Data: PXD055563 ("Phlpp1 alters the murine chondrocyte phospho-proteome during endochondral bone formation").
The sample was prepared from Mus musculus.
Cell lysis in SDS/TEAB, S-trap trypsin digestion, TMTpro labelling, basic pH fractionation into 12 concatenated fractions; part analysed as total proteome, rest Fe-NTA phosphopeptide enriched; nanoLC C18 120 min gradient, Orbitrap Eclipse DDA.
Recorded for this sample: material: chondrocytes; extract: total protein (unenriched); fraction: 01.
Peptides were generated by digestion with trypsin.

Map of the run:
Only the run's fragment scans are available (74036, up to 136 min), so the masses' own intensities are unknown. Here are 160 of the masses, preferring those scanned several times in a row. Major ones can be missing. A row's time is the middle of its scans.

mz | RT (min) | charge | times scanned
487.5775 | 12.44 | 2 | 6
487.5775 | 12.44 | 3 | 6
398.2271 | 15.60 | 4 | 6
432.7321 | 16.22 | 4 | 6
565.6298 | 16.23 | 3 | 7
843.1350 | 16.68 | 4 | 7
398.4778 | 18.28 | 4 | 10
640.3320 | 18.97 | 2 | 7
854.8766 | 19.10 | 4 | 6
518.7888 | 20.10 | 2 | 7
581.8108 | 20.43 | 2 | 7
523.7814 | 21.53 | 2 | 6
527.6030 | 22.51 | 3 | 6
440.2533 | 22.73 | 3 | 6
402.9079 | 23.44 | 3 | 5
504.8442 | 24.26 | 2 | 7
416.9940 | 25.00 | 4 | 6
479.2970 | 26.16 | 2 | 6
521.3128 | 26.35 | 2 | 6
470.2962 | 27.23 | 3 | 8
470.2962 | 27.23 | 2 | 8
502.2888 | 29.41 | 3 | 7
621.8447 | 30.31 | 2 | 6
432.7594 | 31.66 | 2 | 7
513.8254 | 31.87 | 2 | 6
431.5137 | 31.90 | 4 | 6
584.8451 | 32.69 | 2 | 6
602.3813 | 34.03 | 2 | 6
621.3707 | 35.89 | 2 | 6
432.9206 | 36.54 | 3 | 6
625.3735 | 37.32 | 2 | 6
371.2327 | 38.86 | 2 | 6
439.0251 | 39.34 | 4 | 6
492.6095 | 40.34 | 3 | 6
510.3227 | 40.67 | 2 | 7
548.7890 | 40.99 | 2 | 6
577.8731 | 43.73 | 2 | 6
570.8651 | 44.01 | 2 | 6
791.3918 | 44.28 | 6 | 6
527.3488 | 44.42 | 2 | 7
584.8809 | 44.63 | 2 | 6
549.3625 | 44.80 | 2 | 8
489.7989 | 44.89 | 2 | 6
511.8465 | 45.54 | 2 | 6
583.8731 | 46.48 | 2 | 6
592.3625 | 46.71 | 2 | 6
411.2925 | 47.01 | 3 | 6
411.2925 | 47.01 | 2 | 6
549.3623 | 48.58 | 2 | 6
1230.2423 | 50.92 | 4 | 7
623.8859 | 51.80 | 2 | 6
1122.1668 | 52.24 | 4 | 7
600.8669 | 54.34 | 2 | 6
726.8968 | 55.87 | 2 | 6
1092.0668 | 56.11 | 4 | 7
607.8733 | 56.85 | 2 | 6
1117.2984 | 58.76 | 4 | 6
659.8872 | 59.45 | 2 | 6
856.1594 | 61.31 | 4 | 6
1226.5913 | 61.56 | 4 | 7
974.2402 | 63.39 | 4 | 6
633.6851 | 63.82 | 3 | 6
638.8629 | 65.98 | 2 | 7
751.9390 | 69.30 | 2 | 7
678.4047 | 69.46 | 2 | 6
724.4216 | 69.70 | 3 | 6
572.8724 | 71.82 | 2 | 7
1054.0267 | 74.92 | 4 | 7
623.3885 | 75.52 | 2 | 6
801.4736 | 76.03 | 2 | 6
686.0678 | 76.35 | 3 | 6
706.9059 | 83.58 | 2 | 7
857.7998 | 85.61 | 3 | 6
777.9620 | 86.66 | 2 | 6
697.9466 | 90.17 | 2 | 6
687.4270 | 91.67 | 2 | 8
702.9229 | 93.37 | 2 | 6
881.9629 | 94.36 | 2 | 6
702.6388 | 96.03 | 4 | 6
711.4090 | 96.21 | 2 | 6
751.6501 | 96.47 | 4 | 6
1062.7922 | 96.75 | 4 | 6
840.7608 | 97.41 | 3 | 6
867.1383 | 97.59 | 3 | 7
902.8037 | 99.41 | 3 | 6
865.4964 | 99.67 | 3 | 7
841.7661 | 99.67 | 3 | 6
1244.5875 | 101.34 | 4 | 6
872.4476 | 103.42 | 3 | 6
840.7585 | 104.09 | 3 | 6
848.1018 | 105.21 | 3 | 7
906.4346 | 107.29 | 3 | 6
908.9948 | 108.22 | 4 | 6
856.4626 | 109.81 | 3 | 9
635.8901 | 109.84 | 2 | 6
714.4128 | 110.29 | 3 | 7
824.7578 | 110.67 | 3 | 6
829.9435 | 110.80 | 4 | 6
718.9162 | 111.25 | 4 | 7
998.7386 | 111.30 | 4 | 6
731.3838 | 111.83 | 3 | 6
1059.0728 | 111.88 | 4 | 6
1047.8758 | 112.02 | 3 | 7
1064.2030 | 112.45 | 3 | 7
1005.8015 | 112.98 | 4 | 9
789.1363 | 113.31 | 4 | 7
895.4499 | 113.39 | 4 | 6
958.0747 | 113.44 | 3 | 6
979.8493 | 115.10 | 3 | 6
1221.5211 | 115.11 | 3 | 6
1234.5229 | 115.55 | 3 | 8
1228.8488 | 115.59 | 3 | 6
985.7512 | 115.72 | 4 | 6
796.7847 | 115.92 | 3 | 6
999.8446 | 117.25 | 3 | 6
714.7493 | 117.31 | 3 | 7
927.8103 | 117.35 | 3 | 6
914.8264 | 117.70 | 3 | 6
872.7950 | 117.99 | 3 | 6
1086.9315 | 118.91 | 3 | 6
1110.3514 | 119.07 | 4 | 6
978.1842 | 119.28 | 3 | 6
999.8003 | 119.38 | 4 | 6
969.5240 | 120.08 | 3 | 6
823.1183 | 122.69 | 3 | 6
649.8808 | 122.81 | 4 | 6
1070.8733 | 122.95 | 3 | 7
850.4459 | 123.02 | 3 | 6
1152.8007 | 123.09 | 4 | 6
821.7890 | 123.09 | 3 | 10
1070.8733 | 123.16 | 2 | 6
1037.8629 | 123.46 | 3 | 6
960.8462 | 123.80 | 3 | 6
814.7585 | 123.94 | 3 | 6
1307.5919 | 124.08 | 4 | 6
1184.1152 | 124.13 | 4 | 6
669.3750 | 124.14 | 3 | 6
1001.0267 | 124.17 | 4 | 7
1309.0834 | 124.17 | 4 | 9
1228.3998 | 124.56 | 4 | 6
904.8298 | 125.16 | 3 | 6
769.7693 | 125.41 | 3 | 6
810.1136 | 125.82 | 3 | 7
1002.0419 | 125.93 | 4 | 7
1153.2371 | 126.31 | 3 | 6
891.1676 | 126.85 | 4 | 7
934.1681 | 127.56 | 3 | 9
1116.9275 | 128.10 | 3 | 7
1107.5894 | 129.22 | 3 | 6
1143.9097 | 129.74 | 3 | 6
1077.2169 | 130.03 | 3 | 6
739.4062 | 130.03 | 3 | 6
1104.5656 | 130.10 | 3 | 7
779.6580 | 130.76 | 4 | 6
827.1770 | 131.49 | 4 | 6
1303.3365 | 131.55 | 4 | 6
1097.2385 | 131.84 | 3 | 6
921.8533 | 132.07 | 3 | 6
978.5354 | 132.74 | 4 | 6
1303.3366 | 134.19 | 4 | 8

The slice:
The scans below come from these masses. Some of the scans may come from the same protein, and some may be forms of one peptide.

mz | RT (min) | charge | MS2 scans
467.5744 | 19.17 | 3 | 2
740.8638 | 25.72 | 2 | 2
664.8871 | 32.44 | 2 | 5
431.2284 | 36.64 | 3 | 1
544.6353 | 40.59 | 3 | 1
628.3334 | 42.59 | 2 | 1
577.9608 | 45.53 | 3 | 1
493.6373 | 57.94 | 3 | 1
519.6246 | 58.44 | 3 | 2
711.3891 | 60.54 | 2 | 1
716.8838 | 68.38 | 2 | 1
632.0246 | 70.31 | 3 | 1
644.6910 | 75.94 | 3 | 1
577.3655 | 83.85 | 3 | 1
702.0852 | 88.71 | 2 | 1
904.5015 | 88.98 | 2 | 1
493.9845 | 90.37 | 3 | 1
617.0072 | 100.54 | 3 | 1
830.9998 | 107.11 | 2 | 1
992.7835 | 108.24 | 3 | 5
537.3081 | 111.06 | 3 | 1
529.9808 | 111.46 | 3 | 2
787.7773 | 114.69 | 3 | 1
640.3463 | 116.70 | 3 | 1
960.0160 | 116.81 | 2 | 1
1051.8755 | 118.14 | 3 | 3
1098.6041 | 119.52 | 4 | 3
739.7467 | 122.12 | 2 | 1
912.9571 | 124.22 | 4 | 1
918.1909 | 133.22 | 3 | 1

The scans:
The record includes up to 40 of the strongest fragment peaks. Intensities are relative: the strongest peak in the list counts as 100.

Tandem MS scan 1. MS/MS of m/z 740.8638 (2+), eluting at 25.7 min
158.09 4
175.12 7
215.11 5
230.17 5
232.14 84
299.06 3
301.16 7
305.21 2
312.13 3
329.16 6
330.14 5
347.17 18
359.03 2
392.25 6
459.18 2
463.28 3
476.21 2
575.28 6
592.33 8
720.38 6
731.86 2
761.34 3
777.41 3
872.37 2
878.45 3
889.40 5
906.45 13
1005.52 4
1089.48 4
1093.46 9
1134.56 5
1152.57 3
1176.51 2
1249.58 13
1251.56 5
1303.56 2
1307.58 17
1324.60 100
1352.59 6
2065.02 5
What it could be:
#1 [TMTpro]-SAEQGEVEN[Deamidated]GR (99%)
Fragment matches: 158.09 is y(1)-NH3; 175.12 is y(1); 215.11 is y(2)-NH3; 232.14 is y(2); 305.21 is tag ion; 329.16 is y(3)-H2O; 330.14 is y(3)-NH3; 347.17 is y(3); 392.25 is b(1); 459.18 is y(4)-NH3; 463.28 is b(2); 476.21 is y(4); 575.28 is y(5); 592.33 is b(3); 720.38 is b(4); 731.86 is precursor-H2O(2+); 761.34 is y(7); 777.41 is b(5); 872.37 is y(8)-NH3; 878.45 is a(6); 889.40 is y(8); 906.45 is b(6); 1005.52 is b(7); 1089.48 is y(10); 1134.56 is b(8); 1249.58 is b(9)

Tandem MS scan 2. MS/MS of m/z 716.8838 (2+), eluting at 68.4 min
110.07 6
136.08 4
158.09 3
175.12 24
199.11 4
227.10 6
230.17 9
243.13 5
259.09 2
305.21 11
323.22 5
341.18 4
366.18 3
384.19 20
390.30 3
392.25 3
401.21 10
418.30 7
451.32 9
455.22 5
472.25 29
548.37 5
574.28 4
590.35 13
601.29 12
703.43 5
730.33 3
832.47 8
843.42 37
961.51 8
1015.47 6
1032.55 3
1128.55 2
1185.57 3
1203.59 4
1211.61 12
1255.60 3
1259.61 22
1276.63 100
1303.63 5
What it could be:
#1 [TMTpro]-LGDLEEAPER (99%)
Fragment matches: 158.09 is y(1)-NH3; 175.12 is y(1); 199.11 is internal PE-CO; 227.10 is internal PE; 243.13 is internal LE; 259.09 is internal EE; 305.21 is tag ion; 384.19 is y(3)-NH3; 390.30 is a(1); 401.21 is y(3); 418.30 is b(1); 455.22 is y(4)-NH3; 472.25 is y(4); 590.35 is b(3); 601.29 is y(5); 703.43 is b(4); 730.33 is y(6); 832.47 is b(5); 843.42 is y(7); 961.51 is b(6); 1015.47 is y(9); 1032.55 is b(7)

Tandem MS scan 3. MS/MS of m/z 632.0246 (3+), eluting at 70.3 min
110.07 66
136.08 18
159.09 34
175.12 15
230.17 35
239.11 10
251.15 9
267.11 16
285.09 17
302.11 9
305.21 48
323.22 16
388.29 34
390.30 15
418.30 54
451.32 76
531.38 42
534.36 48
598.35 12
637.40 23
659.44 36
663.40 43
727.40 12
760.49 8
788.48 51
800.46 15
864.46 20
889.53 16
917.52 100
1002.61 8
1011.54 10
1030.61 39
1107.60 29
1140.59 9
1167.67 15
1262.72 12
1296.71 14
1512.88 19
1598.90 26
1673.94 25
What it could be:
#1 [TMTpro]-LLQEEIHEM[Oxidation]K[TMTpro] (99%)
Fragment matches: 110.07 is Imm-H; 239.11 is internal HE-CO; 251.15 is internal IH; 267.11 is internal HE; 305.21 is tag ion; 390.30 is a(1); 418.30 is b(1); 451.32 is y(1); 531.38 is b(2); 534.36 is y(2)-CH4SO; 598.35 is y(2); 659.44 is b(3); 663.40 is y(3)-CH4SO; 727.40 is y(3); 760.49 is a(4); 788.48 is b(4); 800.46 is y(4)-CH4SO; 864.46 is y(4); 889.53 is a(5); 917.52 is b(5); 1002.61 is a(6); 1030.61 is b(6); 1167.67 is b(7); 1296.71 is b(8)

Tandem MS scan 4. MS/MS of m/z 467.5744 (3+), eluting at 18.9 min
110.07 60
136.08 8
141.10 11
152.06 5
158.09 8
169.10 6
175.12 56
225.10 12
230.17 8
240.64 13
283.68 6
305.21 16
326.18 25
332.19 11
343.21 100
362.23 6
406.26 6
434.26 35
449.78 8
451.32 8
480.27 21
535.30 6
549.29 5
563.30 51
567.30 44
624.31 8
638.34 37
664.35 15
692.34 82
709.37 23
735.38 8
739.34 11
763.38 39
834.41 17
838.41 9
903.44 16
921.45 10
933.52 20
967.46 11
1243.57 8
What it could be:
#1 [TMTpro]-EEEAASHPAR (99%)
Fragment matches: 110.07 is Imm-H; 141.10 is internal PA-CO; 158.09 is y(1)-NH3; 169.10 is internal PA; 175.12 is y(1); 225.10 is internal SH; 240.64 is y(4)(2+); 305.21 is tag ion; 326.18 is y(3)-NH3; 343.21 is y(3); 406.26 is a(1); 434.26 is b(1); 480.27 is y(4); 535.30 is a(2); 549.29 is y(5)-H2O; 563.30 is b(2); 567.30 is y(5); 638.34 is y(6); 664.35 is a(3); 692.34 is b(3); 709.37 is y(7); 735.38 is a(4); 763.38 is b(4); 834.41 is b(5); 838.41 is y(8); 903.44 is b(6)-H2O; 921.45 is b(6); 967.46 is y(9)

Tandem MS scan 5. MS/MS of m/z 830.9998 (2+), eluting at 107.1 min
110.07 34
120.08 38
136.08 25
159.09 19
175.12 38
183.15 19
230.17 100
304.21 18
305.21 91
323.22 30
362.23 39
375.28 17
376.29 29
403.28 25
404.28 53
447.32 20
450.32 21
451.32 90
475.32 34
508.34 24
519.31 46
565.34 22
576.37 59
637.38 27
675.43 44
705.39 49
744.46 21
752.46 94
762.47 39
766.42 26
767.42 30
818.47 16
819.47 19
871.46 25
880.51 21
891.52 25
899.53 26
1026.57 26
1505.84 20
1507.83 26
What it could be:
#1 [TMTpro]-GLTVSFPFGK[TMTpro] (99%)
Fragment matches: 120.08 is Imm-F; 305.21 is tag ion; 362.23 is b(1); 447.32 is a(2); 451.32 is y(1); 475.32 is b(2); 508.34 is y(2); 576.37 is b(3); 675.43 is b(4); 744.46 is b(5)-H2O; 752.46 is y(4); 762.47 is b(5); 891.52 is b(6)-H2O; 899.53 is y(5)

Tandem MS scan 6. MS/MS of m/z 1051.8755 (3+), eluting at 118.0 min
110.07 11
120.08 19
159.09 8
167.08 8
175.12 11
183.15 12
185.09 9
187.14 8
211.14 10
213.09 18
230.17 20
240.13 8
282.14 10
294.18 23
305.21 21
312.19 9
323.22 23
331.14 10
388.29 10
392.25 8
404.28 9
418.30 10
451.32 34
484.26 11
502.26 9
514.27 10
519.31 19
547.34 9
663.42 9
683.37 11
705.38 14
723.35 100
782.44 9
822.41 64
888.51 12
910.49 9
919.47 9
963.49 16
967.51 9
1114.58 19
What it could be:
#1 [TMTpro]-SYQVQGFPAYFLQVDMSPPDQK[TMTpro] (90%)
Fragment matches: 120.08 is Imm-F; 305.21 is tag ion; 392.25 is b(1); 451.32 is y(1); 683.37 is b(3); 782.44 is b(4); 888.51 is y(5); 910.49 is b(5); 963.49 is y(14)-NH3(2+); 967.51 is b(6); 1114.58 is b(7)

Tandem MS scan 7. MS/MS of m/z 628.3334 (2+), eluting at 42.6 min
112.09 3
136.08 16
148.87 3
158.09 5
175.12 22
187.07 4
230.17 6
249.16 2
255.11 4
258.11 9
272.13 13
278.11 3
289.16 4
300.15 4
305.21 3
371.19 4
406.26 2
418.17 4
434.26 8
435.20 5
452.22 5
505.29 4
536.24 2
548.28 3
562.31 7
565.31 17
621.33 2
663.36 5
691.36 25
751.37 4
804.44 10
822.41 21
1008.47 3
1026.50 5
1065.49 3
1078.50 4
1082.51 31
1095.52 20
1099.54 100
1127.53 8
What it could be:
#1 [TMTpro]-EAGELYNR (99%)
Fragment matches: 112.09 is Imm-R-NH3; 136.08 is Imm-Y; 158.09 is y(1)-NH3; 175.12 is y(1); 187.07 is internal GE; 258.11 is internal AGE; 272.13 is y(2)-NH3; 278.11 is internal YN; 289.16 is y(2); 300.15 is internal GEL; 305.21 is tag ion; 371.19 is internal AGEL; 406.26 is a(1); 434.26 is b(1); 435.20 is y(3)-NH3; 452.22 is y(3); 505.29 is b(2); 548.28 is y(4)-NH3; 562.31 is b(3); 565.31 is y(4); 663.36 is a(4); 691.36 is b(4); 751.37 is y(6); 804.44 is b(5); 822.41 is y(7)

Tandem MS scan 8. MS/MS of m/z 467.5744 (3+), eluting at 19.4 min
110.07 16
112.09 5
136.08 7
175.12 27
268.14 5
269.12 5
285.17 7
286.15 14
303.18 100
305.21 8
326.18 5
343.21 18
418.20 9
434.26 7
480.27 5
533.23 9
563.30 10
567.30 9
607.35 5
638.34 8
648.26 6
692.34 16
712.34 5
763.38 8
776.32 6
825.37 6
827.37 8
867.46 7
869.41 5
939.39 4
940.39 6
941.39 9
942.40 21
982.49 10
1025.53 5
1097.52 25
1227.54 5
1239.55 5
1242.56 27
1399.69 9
The same precursor as scan 4 and at about the same time. The peaks in common include that scan's b(2), b(3), b(4), y(1), y(3), y(4), y(5) and y(6).
What it could be:
#1 [TMTpro]-EEEAASHPAR (99%)
Fragment matches: 110.07 is Imm-H; 112.09 is Imm-R-NH3; 175.12 is y(1); 305.21 is tag ion; 326.18 is y(3)-NH3; 343.21 is y(3); 434.26 is b(1); 480.27 is y(4); 563.30 is b(2); 567.30 is y(5); 638.34 is y(6); 692.34 is b(3); 763.38 is b(4)

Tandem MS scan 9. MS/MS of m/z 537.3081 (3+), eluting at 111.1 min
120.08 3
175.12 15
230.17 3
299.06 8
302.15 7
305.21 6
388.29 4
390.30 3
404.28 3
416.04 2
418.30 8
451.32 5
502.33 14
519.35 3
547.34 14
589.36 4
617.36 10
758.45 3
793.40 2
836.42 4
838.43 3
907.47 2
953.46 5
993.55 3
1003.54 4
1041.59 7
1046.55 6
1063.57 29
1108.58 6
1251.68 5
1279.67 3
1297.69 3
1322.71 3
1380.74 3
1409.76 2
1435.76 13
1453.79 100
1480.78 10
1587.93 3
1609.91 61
What it could be:
#1 [TMTpro]-LEPLVDDLTLR with a sodium ion in place of a proton (+21.982 Da) (unlocalised) (90%)
Fragment matches: 175.12 is y(1); 305.21 is tag ion; 390.30 is a(1); 418.30 is b(1); 502.33 is y(4); 519.35 is a(2); 547.34 is b(2); 617.36 is y(5); 836.42 is y(7)-NH3; 993.55 is b(6); 1046.55 is y(9)-NH3; 1063.57 is y(9); 1108.58 is b(7); 1322.71 is b(9); 1609.91 is precursor

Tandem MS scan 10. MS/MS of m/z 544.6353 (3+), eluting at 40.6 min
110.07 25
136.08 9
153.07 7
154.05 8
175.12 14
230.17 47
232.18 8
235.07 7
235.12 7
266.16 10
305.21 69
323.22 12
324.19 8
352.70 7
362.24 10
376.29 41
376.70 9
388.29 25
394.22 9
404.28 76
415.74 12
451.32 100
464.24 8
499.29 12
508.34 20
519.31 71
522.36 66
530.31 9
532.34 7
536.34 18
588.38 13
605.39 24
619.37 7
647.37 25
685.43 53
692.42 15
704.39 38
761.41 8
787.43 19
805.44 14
What it could be:
#1 [TMTpro]-VDQGTASM[Oxidation]AK[TMTpro] (99%)
Fragment matches: 235.07 is internal SM[Oxidation]; 305.21 is tag ion; 376.29 is a(1); 404.28 is b(1); 451.32 is y(1); 519.31 is b(2); 522.36 is y(2); 605.39 is y(3)-CH4SO; 619.37 is a(3); 647.37 is b(3); 692.42 is y(4)-CH4SO; 704.39 is b(4); 787.43 is b(5)-H2O; 805.44 is b(5)

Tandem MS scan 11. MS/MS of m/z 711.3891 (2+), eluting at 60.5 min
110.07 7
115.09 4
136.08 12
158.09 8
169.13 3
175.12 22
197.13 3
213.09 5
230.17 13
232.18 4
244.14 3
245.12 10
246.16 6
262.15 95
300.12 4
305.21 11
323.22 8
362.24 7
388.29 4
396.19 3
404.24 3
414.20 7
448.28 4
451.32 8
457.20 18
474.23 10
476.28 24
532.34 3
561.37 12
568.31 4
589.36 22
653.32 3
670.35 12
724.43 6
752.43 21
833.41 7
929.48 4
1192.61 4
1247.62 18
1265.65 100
What it could be:
#1 [TMTpro]-GNIYPVPDSR (99%)
Fragment matches: 136.08 is Imm-Y; 158.09 is y(1)-NH3; 169.13 is internal PV-CO; 175.12 is y(1); 197.13 is internal PV; 213.09 is internal PD; 244.14 is y(2)-H2O; 245.12 is y(2)-NH3; 262.15 is y(2); 300.12 is internal PDS; 305.21 is tag ion; 362.24 is b(1); 448.28 is a(2); 457.20 is y(4)-NH3; 474.23 is y(4); 476.28 is b(2); 561.37 is a(3); 589.36 is b(3); 653.32 is y(6)-NH3; 670.35 is y(6); 724.43 is a(4); 752.43 is b(4); 833.41 is y(7)

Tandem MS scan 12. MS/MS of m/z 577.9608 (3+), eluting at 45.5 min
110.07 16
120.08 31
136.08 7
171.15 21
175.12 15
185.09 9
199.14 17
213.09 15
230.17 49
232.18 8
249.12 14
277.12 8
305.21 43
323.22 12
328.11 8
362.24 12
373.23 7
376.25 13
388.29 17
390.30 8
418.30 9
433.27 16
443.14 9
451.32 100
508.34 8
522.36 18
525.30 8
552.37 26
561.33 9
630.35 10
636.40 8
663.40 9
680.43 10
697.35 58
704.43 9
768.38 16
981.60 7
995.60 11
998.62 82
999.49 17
What it could be:
#1 [TMTpro]-GYGDAPDDDAK[TMTpro] (99%)
Fragment matches: 136.08 is Imm-Y; 305.21 is tag ion; 328.11 is internal PDD; 362.24 is b(1); 443.14 is internal PDDD; 451.32 is y(1); 522.36 is y(2); 525.30 is b(2); 697.35 is b(4); 768.38 is b(5)

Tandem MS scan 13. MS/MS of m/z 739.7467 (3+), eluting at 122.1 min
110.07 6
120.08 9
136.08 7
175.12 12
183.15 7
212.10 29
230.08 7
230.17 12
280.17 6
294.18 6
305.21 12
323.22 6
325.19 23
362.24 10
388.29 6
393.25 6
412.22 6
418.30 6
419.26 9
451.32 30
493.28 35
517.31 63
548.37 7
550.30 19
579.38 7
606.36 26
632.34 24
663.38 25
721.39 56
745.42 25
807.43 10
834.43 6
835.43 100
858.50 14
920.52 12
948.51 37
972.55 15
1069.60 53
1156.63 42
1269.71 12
What it could be:
#1 [TMTpro]-GMIDNLLSPNLIDGALTR (99%)
Fragment matches: 175.12 is y(1); 212.10 is internal PN; 230.08 is internal DN; 305.21 is tag ion; 325.19 is internal PNL; 362.24 is b(1); 412.22 is internal LSPN; 493.28 is b(2); 517.31 is y(5); 606.36 is b(3); 632.34 is y(6); 721.39 is b(4); 745.42 is y(7); 807.43 is a(5); 835.43 is b(5); 858.50 is y(8); 920.52 is a(6); 948.51 is b(6); 972.55 is y(9); 1069.60 is y(10); 1156.63 is y(11); 1269.71 is y(12)

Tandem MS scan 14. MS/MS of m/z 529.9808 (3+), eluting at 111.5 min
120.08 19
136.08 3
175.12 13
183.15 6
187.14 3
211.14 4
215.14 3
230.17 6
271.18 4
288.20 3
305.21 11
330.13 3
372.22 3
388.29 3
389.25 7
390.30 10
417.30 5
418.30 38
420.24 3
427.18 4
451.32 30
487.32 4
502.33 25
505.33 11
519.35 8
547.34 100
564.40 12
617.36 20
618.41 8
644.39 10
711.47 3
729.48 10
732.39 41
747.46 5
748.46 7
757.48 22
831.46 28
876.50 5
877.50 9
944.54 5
Compared with scan 9, this peptide measures about 21.98 Da lighter. Shared peaks include that scan's b(1), b(2), y(1), y(4) and y(5).
What it could be:
#1 [TMTpro]-LEPLVDDLTLR (99%)
Fragment matches: 175.12 is y(1); 183.15 is internal PL-CO; 187.14 is internal LT-CO; 211.14 is internal PL; 215.14 is internal LT; 271.18 is y(2)-NH3; 288.20 is y(2); 305.21 is tag ion; 330.13 is internal VDD; 372.22 is y(3)-NH3; 389.25 is y(3); 390.30 is a(1); 418.30 is b(1); 502.33 is y(4); 519.35 is a(2); 547.34 is b(2); 617.36 is y(5); 644.39 is b(3); 729.48 is a(4); 732.39 is y(6); 757.48 is b(4); 831.46 is y(7); 944.54 is y(8)

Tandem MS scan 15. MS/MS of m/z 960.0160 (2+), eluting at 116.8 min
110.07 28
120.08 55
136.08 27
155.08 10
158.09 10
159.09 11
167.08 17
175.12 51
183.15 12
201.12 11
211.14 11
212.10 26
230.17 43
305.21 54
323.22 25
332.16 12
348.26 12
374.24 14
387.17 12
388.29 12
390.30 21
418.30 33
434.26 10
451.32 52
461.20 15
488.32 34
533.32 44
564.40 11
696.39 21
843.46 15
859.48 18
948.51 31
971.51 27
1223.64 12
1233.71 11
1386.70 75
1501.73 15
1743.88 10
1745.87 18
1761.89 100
What it could be:
#1 [TMTpro]-LDYFQPSFESLIR (99%)
Fragment matches: 120.08 is Imm-F; 136.08 is Imm-Y; 158.09 is y(1)-NH3; 175.12 is y(1); 201.12 is internal SL; 305.21 is tag ion; 332.16 is internal PSF; 390.30 is a(1); 418.30 is b(1); 461.20 is internal PSFE; 488.32 is y(4); 533.32 is b(2); 696.39 is b(3); 843.46 is b(4); 948.51 is y(8); 971.51 is b(5); 1223.64 is y(10); 1386.70 is y(11); 1501.73 is y(12)

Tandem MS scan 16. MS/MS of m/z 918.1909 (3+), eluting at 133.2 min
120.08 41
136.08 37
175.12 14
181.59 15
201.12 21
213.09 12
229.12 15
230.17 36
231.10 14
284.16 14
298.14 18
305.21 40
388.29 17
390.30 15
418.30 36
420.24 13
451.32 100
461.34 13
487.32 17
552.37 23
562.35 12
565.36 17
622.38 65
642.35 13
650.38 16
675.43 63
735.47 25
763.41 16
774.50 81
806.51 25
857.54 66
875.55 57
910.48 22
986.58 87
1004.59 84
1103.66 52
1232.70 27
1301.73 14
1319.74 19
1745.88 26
What it could be:
#1 [TMTpro]-ISGLVTEVESLTDAVQALGNK[TMTpro] (99%)
Fragment matches: 201.12 is internal VT; 213.09 is internal TE-H2O; 229.12 is internal EV; 231.10 is internal TE; 305.21 is tag ion; 390.30 is a(1); 418.30 is b(1); 451.32 is y(1); 487.32 is b(2)-H2O; 562.35 is b(3); 565.36 is y(2); 622.38 is y(3); 675.43 is b(4); 735.47 is y(4); 774.50 is b(5); 806.51 is y(5); 857.54 is b(6)-H2O; 875.55 is b(6); 986.58 is b(7)-H2O; 1004.59 is b(7); 1103.66 is b(8); 1232.70 is b(9); 1301.73 is b(10)-H2O; 1319.74 is b(10)

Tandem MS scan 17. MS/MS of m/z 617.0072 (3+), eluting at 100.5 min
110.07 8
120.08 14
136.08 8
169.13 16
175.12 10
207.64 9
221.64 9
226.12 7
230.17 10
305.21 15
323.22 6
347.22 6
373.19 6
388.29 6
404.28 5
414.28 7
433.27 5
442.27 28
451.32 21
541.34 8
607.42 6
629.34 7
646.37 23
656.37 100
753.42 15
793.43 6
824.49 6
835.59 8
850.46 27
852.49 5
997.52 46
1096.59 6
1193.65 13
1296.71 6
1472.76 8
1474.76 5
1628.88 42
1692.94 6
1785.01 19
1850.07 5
What it could be:
#1 [TMTpro]-HVDPVFGFPQFVR (99%)
Fragment matches: 110.07 is Imm-H; 120.08 is Imm-F; 175.12 is y(1); 221.64 is b(1)(2+); 226.12 is internal PQ; 305.21 is tag ion; 373.19 is internal FPQ; 414.28 is a(1); 442.27 is b(1); 541.34 is b(2); 629.34 is y(5)-NH3; 646.37 is y(5); 656.37 is b(3); 753.42 is b(4); 793.43 is y(6); 824.49 is a(5); 850.46 is y(7); 852.49 is b(5); 997.52 is y(8); 1096.59 is y(9); 1193.65 is y(10)

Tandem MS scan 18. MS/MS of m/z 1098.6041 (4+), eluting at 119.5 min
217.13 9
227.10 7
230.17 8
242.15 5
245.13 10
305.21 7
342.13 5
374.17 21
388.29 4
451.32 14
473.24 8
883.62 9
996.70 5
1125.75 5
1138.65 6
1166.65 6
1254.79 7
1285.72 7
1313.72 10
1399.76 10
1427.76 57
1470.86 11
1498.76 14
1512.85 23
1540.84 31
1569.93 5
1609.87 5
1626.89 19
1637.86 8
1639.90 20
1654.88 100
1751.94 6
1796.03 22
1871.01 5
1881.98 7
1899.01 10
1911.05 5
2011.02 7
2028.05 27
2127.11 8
What it could be:
#1 [TMTpro]-LTRPGSSYFNLNPFEVLQIDPEVTDEEIK[TMTpro]K[TMTpro] (99%)
Fragment matches: 217.13 is internal PF-CO; 227.10 is internal PE; 242.15 is internal LQ; 245.13 is internal PF; 305.21 is tag ion; 342.13 is internal DPE; 374.17 is internal PFE; 451.32 is y(1); 473.24 is internal PFEV; 883.62 is y(2); 996.70 is y(3); 1125.75 is y(4); 1138.65 is a(8); 1166.65 is b(8); 1254.79 is y(5); 1285.72 is a(9); 1313.72 is b(9); 1399.76 is a(10); 1427.76 is b(10); 1470.86 is y(7); 1512.85 is a(11); 1540.84 is b(11); 1569.93 is y(8); 1626.89 is a(12); 1637.86 is b(12)-NH3; 1654.88 is b(12); 1751.94 is b(13); 1796.03 is y(10); 1871.01 is a(14); 1881.98 is b(14)-NH3; 1899.01 is b(14); 1911.05 is y(11); 2011.02 is b(15)-NH3; 2028.05 is b(15); 2127.11 is b(16)

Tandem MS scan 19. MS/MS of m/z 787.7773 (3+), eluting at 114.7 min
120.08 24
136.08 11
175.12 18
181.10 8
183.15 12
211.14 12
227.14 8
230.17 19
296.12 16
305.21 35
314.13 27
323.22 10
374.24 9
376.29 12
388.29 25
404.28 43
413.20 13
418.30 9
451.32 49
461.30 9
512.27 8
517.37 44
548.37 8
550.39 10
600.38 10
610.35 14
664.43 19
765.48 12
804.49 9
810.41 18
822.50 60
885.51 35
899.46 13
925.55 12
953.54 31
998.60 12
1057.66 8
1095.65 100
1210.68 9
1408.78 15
What it could be:
#1 [TMTpro]-VIFTGMPTDPLVGEQVVVR (99%)
Fragment matches: 120.08 is Imm-F; 175.12 is y(1); 183.15 is internal PL-CO; 211.14 is internal PL; 296.12 is internal PTD-H2O; 305.21 is tag ion; 314.13 is internal PTD; 376.29 is a(1); 404.28 is b(1); 517.37 is b(2); 600.38 is y(5); 664.43 is b(3); 765.48 is b(4); 804.49 is b(5)-H2O; 822.50 is b(5); 885.51 is y(8); 925.55 is a(6); 953.54 is b(6); 998.60 is y(9); 1095.65 is y(10); 1210.68 is y(11); 1408.78 is y(13)

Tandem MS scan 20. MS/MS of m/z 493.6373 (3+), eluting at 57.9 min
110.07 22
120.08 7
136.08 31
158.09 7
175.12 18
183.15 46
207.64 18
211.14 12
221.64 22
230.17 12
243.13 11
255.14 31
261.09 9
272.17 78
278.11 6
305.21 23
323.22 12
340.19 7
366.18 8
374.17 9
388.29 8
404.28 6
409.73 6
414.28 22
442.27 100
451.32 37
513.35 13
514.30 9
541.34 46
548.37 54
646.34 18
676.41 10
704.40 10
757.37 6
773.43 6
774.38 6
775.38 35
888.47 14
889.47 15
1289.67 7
What it could be:
#1 [TMTpro]-HVYNLPK[TMTpro] (99%)
Fragment matches: 110.07 is Imm-H; 136.08 is Imm-Y; 183.15 is internal LP-CO; 211.14 is internal LP; 221.64 is b(1)(2+); 278.11 is internal YN; 305.21 is tag ion; 409.73 is b(4)(2+); 414.28 is a(1); 442.27 is b(1); 451.32 is y(1); 513.35 is a(2); 541.34 is b(2); 548.37 is y(2); 676.41 is a(3); 704.40 is b(3)

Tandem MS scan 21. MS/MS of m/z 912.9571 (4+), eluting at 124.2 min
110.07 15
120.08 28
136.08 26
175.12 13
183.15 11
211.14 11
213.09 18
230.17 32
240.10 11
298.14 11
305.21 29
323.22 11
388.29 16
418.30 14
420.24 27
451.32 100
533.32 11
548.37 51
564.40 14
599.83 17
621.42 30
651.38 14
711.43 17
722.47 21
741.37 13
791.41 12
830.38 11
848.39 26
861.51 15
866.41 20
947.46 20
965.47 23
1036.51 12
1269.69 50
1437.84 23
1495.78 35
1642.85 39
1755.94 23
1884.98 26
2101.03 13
What it could be:
#1 [TMTpro]-DEESTVAETDVIDMVPAELEMESIYPK[TMTpro] (90%)
Fragment matches: 136.08 is Imm-Y; 298.14 is internal PAE; 305.21 is tag ion; 420.24 is b(1); 451.32 is y(1); 548.37 is y(2); 711.43 is y(3); 848.39 is b(5)-H2O; 866.41 is b(5); 947.46 is b(6)-H2O; 965.47 is b(6); 1036.51 is b(7)
Probably mixed in: [TMTpro]-QFAPIHAEAPEFIEM[Oxidation]SVEQEILVTGIK[TMTpro] [z=4] - 564.40 is y(2); 621.42 is y(3); 651.38 is b(3); 722.47 is y(4); 861.51 is b(5); 1269.69 is b(9); 1495.78 is b(11); 1642.85 is b(12); 1755.94 is b(13); 1884.98 is b(14)

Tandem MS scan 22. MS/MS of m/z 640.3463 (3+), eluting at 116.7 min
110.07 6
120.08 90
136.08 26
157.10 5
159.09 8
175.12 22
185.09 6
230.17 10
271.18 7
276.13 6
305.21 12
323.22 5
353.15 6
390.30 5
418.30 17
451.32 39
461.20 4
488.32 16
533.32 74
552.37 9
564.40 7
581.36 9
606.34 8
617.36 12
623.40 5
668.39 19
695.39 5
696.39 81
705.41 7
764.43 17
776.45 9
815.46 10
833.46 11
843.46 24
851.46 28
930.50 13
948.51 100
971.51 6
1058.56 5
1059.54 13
The same neutral mass as scan 15, in a different charge state and at about the same time. Recurring here: that scan's b(1), b(2), b(3), b(4), b(5), y(1), y(4) and y(8).
What it could be:
#1 [TMTpro]-LDYFQPSFESLIR (99%)
Fragment matches: 120.08 is Imm-F; 136.08 is Imm-Y; 157.10 is internal PS-CO; 175.12 is y(1); 185.09 is internal PS; 271.18 is y(2)-NH3; 276.13 is internal FQ; 305.21 is tag ion; 390.30 is a(1); 418.30 is b(1); 461.20 is internal PSFE; 488.32 is y(4); 533.32 is b(2); 617.36 is y(5); 668.39 is a(3); 696.39 is b(3); 764.43 is y(6); 815.46 is a(4); 843.46 is b(4); 851.46 is y(7); 930.50 is y(8)-H2O; 948.51 is y(8); 971.51 is b(5); 1058.56 is y(9)-H2O; 1059.54 is y(9)-NH3

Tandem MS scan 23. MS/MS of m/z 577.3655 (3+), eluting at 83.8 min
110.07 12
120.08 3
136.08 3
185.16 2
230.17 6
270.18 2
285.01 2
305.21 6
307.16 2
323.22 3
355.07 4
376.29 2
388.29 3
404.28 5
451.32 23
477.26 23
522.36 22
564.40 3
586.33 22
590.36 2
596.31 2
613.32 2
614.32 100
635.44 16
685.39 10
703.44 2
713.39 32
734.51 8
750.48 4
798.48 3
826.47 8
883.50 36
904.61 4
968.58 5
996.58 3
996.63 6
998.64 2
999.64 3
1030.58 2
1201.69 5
What it could be:
#1 [TMTpro]-GDHVIGIVIAK[TMTpro] (99%)
Fragment matches: 110.07 is Imm-H; 270.18 is internal VIG; 305.21 is tag ion; 451.32 is y(1); 477.26 is b(2); 522.36 is y(2); 586.33 is a(3); 596.31 is b(3)-H2O; 614.32 is b(3); 635.44 is y(3); 685.39 is a(4); 713.39 is b(4); 734.51 is y(4); 798.48 is a(5); 826.47 is b(5); 883.50 is b(6); 904.61 is y(6); 968.58 is a(7); 996.58 is b(7)

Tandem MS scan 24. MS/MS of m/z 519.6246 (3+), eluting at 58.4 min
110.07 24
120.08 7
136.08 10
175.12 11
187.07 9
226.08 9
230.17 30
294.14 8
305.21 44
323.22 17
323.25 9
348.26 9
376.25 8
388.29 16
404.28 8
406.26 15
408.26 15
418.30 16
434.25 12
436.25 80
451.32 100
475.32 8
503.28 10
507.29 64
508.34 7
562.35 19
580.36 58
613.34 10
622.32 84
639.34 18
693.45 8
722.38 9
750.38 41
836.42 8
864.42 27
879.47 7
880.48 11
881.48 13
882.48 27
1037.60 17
What it could be:
#1 [TMTpro]-MADQNLEK[TMTpro] (99%)
Fragment matches: 187.07 is internal AD; 305.21 is tag ion; 408.26 is a(1); 436.25 is b(1); 451.32 is y(1); 507.29 is b(2); 562.35 is y(2)-H2O; 580.36 is y(2); 622.32 is b(3); 693.45 is y(3); 722.38 is a(4); 750.38 is b(4); 836.42 is a(5); 864.42 is b(5)

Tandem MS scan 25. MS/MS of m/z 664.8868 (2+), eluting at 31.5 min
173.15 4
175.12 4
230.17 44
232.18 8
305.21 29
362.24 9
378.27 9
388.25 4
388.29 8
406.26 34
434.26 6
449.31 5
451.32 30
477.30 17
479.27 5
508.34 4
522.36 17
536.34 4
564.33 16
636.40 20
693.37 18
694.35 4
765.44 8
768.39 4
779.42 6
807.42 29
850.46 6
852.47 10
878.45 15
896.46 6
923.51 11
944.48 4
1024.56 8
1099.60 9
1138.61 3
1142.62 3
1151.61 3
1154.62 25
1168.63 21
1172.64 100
What it could be:
#1 [TMTpro]-TASENAK[TMTpro] (99%)
Fragment matches: 305.21 is tag ion; 378.27 is a(1); 406.26 is b(1); 449.31 is a(2); 451.32 is y(1); 477.30 is b(2); 522.36 is y(2); 536.34 is a(3); 564.33 is b(3); 636.40 is y(3); 693.37 is b(4); 765.44 is y(4); 779.42 is a(5); 807.42 is b(5); 850.46 is a(6); 852.47 is y(5); 878.45 is b(6); 923.51 is y(6)

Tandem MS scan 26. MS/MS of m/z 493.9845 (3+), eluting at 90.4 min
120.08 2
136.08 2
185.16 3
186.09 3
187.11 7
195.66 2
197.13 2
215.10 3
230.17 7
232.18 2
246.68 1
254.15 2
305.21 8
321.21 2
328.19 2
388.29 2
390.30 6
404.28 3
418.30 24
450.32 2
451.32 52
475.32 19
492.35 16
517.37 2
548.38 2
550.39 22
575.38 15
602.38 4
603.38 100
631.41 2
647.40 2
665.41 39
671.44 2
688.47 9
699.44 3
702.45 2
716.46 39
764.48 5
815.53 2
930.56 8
What it could be:
#1 [TMTpro]-IGQLVDVK[TMTpro] (99%)
Fragment matches: 186.09 is internal GQ; 187.11 is internal VD-CO; 215.10 is internal VD; 305.21 is tag ion; 328.19 is internal LVD; 390.30 is a(1); 418.30 is b(1); 451.32 is y(1); 475.32 is b(2); 550.39 is y(2); 575.38 is a(3); 603.38 is b(3); 647.40 is y(3)-H2O; 665.41 is y(3); 688.47 is a(4); 699.44 is b(4)-NH3; 716.46 is b(4); 764.48 is y(4); 815.53 is b(5); 930.56 is b(6)

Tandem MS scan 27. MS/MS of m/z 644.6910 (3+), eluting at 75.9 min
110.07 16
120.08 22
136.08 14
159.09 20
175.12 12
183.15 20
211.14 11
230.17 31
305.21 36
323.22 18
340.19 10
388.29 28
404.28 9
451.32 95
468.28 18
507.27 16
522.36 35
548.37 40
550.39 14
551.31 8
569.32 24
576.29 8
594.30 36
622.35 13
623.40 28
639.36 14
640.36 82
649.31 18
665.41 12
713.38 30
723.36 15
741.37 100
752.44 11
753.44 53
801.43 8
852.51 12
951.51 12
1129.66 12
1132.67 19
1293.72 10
What it could be:
#1 [TMTpro]-SDSFPLETQTAK[TMTpro] (99%)
Fragment matches: 120.08 is Imm-F; 305.21 is tag ion; 340.19 is internal PLE; 451.32 is y(1); 507.27 is b(2); 522.36 is y(2); 576.29 is b(3)-H2O; 594.30 is b(3); 623.40 is y(3); 713.38 is a(4); 723.36 is b(4)-H2O; 741.37 is b(4); 852.51 is y(5); 951.51 is b(6)

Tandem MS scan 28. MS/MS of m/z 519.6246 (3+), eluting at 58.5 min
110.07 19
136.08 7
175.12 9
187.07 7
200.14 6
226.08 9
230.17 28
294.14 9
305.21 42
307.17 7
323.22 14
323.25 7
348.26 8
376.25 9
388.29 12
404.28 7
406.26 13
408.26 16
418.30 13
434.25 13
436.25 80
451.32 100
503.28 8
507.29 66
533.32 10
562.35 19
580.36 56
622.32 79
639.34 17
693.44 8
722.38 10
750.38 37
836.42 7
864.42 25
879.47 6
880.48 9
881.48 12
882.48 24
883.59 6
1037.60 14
The same precursor as scan 24 and at about the same time. The peaks in common include that scan's b(1), b(2), b(3), b(4), b(5), y(1), y(2) and y(3).
What it could be:
#1 [TMTpro]-MADQNLEK[TMTpro] (99%)
Fragment matches: 187.07 is internal AD; 305.21 is tag ion; 408.26 is a(1); 436.25 is b(1); 451.32 is y(1); 507.29 is b(2); 562.35 is y(2)-H2O; 580.36 is y(2); 622.32 is b(3); 693.44 is y(3); 722.38 is a(4); 750.38 is b(4); 836.42 is a(5); 864.42 is b(5)

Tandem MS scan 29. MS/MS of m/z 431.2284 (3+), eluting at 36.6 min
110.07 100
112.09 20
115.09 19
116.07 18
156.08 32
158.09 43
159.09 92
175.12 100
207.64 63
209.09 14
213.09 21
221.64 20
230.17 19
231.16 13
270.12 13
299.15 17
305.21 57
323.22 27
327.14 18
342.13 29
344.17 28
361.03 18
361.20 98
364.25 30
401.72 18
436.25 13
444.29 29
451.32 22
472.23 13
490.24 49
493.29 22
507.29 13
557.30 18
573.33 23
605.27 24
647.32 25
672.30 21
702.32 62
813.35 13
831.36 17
What it could be:
#1 [TMTpro]-REPDEWR (99%)
Fragment matches: 112.09 is Imm-R-NH3; 158.09 is y(1)-NH3; 159.09 is Imm-W; 175.12 is y(1); 213.09 is internal PD; 231.16 is b(1)(2+); 305.21 is tag ion; 342.13 is internal EPD; 344.17 is y(2)-NH3; 361.20 is y(2); 401.72 is b(4)(2+); 472.23 is y(3)-H2O; 490.24 is y(3); 573.33 is b(2)-NH3; 605.27 is y(4); 702.32 is y(5); 813.35 is y(6)-H2O; 831.36 is y(6)

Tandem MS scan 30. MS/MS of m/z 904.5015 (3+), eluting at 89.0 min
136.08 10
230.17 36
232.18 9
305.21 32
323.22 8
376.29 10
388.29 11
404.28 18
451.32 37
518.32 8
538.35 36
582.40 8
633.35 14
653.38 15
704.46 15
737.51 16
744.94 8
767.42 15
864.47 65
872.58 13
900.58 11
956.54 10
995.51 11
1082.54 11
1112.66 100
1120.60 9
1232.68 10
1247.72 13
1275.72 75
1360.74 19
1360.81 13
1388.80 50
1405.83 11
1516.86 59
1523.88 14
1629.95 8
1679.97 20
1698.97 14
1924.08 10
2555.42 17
What it could be:
#1 [TMTpro]-K[TMTpro]YPDYIQISMPNDSK[TMTpro] (99%)
Fragment matches: 136.08 is Imm-Y; 305.21 is tag ion; 451.32 is y(1); 538.35 is y(2); 653.38 is y(3); 737.51 is b(1); 767.42 is y(4); 864.47 is y(5); 872.58 is a(2); 900.58 is b(2); 995.51 is y(6); 1082.54 is y(7); 1112.66 is b(4); 1247.72 is a(5); 1275.72 is b(5); 1360.81 is a(6); 1388.80 is b(6); 1516.86 is b(7); 1629.95 is b(8); 1698.97 is b(9)-H2O

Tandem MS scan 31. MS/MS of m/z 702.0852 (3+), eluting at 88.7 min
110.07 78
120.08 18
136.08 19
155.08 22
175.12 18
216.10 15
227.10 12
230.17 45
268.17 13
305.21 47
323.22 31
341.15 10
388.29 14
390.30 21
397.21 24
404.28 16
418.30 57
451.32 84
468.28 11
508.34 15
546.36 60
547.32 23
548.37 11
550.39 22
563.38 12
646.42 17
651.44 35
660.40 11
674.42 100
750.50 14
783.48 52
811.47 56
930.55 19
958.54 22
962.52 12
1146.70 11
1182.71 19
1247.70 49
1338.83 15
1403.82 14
What it could be:
#1 [TMTpro]-LQQHFPGIEVTVK[TMTpro] (99%)
Fragment matches: 110.07 is Imm-H; 120.08 is Imm-F; 155.08 is internal PG; 268.17 is internal PGI; 305.21 is tag ion; 390.30 is a(1); 397.21 is internal PGIE; 418.30 is b(1); 451.32 is y(1); 546.36 is b(2); 550.39 is y(2); 646.42 is a(3); 651.44 is y(3); 674.42 is b(3); 750.50 is y(4); 783.48 is a(4); 811.47 is b(4); 930.55 is a(5); 958.54 is b(5); 1146.70 is y(8)

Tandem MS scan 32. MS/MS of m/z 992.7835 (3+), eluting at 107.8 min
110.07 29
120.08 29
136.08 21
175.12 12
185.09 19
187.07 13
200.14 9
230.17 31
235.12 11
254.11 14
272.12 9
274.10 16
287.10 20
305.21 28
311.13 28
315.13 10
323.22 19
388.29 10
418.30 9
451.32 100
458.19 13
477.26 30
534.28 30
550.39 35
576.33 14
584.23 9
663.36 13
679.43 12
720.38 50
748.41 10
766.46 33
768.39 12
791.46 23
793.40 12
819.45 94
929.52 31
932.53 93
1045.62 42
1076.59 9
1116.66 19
What it could be:
#1 [Acetyl]-AASGESGASGGGGSTEEAFM[Oxidation]TFYSEVK[TMTpro] (90%)
Fragment matches: 120.08 is Imm-F; 136.08 is Imm-Y; 185.09 is b(2); 254.11 is b(3)-H2O; 272.12 is b(3); 274.10 is internal SGE; 305.21 is tag ion; 311.13 is b(4)-H2O; 451.32 is y(1); 458.19 is b(5); 550.39 is y(2); 584.23 is b(7)-H2O; 679.43 is y(3); 766.46 is y(4); 929.52 is y(5); 1076.59 is y(6)

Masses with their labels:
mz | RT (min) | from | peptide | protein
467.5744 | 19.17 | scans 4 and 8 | [TMTpro]-EEEAASHPAR | Crybg3
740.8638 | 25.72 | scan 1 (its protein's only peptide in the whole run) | [TMTpro]-SAEQGEVEN[Deamidated]GR | Trappc6b (rests on one peptide)
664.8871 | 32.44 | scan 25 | [TMTpro]-TASENAK[TMTpro] | Ikbip
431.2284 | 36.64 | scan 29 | [TMTpro]-REPDEWR | Use1
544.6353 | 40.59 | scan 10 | [TMTpro]-VDQGTASM[Oxidation]AK[TMTpro] | Ikbip
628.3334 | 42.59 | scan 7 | [TMTpro]-EAGELYNR | Pdcd11
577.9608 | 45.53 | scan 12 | [TMTpro]-GYGDAPDDDAK[TMTpro] | Helb
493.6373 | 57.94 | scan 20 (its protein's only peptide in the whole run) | [TMTpro]-HVYNLPK[TMTpro] | Tmem209 (rests on one peptide)
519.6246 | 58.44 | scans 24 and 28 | [TMTpro]-MADQNLEK[TMTpro] | Use1
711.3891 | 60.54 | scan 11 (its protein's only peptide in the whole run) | [TMTpro]-GNIYPVPDSR | L2hgdh (rests on one peptide)
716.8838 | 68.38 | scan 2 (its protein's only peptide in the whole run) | [TMTpro]-LGDLEEAPER | Slc20a1 (rests on one peptide)
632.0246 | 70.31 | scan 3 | [TMTpro]-LLQEEIHEM[Oxidation]K[TMTpro] | Ikbip
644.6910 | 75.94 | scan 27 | [TMTpro]-SDSFPLETQTAK[TMTpro] | Crybg3
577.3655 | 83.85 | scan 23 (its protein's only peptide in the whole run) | [TMTpro]-GDHVIGIVIAK[TMTpro] | Exosc3 (rests on one peptide)
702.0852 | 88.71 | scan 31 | [TMTpro]-LQQHFPGIEVTVK[TMTpro] | Rnaseh2a
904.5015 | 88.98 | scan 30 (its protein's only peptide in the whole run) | [TMTpro]-K[TMTpro]YPDYIQISMPNDSK[TMTpro] | Sgms2 (rests on one peptide)
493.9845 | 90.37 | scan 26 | [TMTpro]-IGQLVDVK[TMTpro] | Pdcd11
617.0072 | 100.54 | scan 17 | [TMTpro]-HVDPVFGFPQFVR | Rnaseh2a
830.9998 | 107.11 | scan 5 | [TMTpro]-GLTVSFPFGK[TMTpro] | Pdcd11
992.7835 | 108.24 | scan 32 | [Acetyl]-AASGESGASGGGGSTEEAFM[Oxidation]TFYSEVK[TMTpro] | Dnajc8
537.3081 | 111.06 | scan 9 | [TMTpro]-LEPLVDDLTLR with a sodium ion in place of a proton (+21.982 Da) (unlocalised) | Ikbip
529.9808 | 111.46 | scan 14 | [TMTpro]-LEPLVDDLTLR | Ikbip
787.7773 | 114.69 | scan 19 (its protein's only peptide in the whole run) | [TMTpro]-VIFTGMPTDPLVGEQVVVR | Sbf1 (rests on one peptide)
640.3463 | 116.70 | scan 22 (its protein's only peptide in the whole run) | [TMTpro]-LDYFQPSFESLIR | Bin3 (rests on one peptide)
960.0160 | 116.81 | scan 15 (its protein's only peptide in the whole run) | [TMTpro]-LDYFQPSFESLIR | Bin3 (rests on one peptide)
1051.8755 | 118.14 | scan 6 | [TMTpro]-SYQVQGFPAYFLQVDMSPPDQK[TMTpro] | Helb
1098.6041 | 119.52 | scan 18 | [TMTpro]-LTRPGSSYFNLNPFEVLQIDPEVTDEEIK[TMTpro]K[TMTpro] | Dnajc8
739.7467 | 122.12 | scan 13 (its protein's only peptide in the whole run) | [TMTpro]-GMIDNLLSPNLIDGALTR | Serpine2 (rests on one peptide)
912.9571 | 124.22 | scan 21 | [TMTpro]-DEESTVAETDVIDMVPAELEMESIYPK[TMTpro] | Crybg3
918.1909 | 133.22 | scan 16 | [TMTpro]-ISGLVTEVESLTDAVQALGNK[TMTpro] | Ikbip

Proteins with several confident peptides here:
- Scans 3, 9, 10, 14, 16 and 25: 5 peptides of Isoform 2 of Inhibitor of nuclear factor kappa-B kinase-interacting protein (Ikbip, Q9DBZ1-2). These scans cover residues 118-127, 154-163, 179-199, 228-234 and 291-301 of its 345 residues.
- Scans 4, 8, 21 and 27: 3 peptides of Beta-gamma crystallin domain containing 3 (Crybg3, A0A338P6N4). These scans cover residues 170-179, 788-799 and 1702-1728 of its 2952 residues.
- Scans 5, 7 and 26: 3 peptides of Protein RRP5 homolog (Pdcd11, Q6NS46). These scans cover residues 635-642, 1256-1265 and 1700-1707 of its 1862 residues.
- Scans 6 and 12: 2 peptides of DNA helicase B (Helb, Q6NVF4). These scans cover residues 98-119 and 786-796 of its 1074 residues.
- Scans 17 and 31: 2 peptides of Ribonuclease H2 subunit A (Rnaseh2a, Q9CWY8). These scans cover residues 154-166 and 224-236 of its 301 residues.
- Scans 18 and 32: 2 peptides of DnaJ homolog subfamily C member 8 (Dnajc8, Q6NZB0). These scans cover residues 2-28 and 46-75 of its 253 residues.
- Scans 24, 28 and 29: 2 peptides of Vesicle transport protein USE1 (Use1, Q9CQ56). These scans cover residues 36-42 and 218-225 of its 270 residues.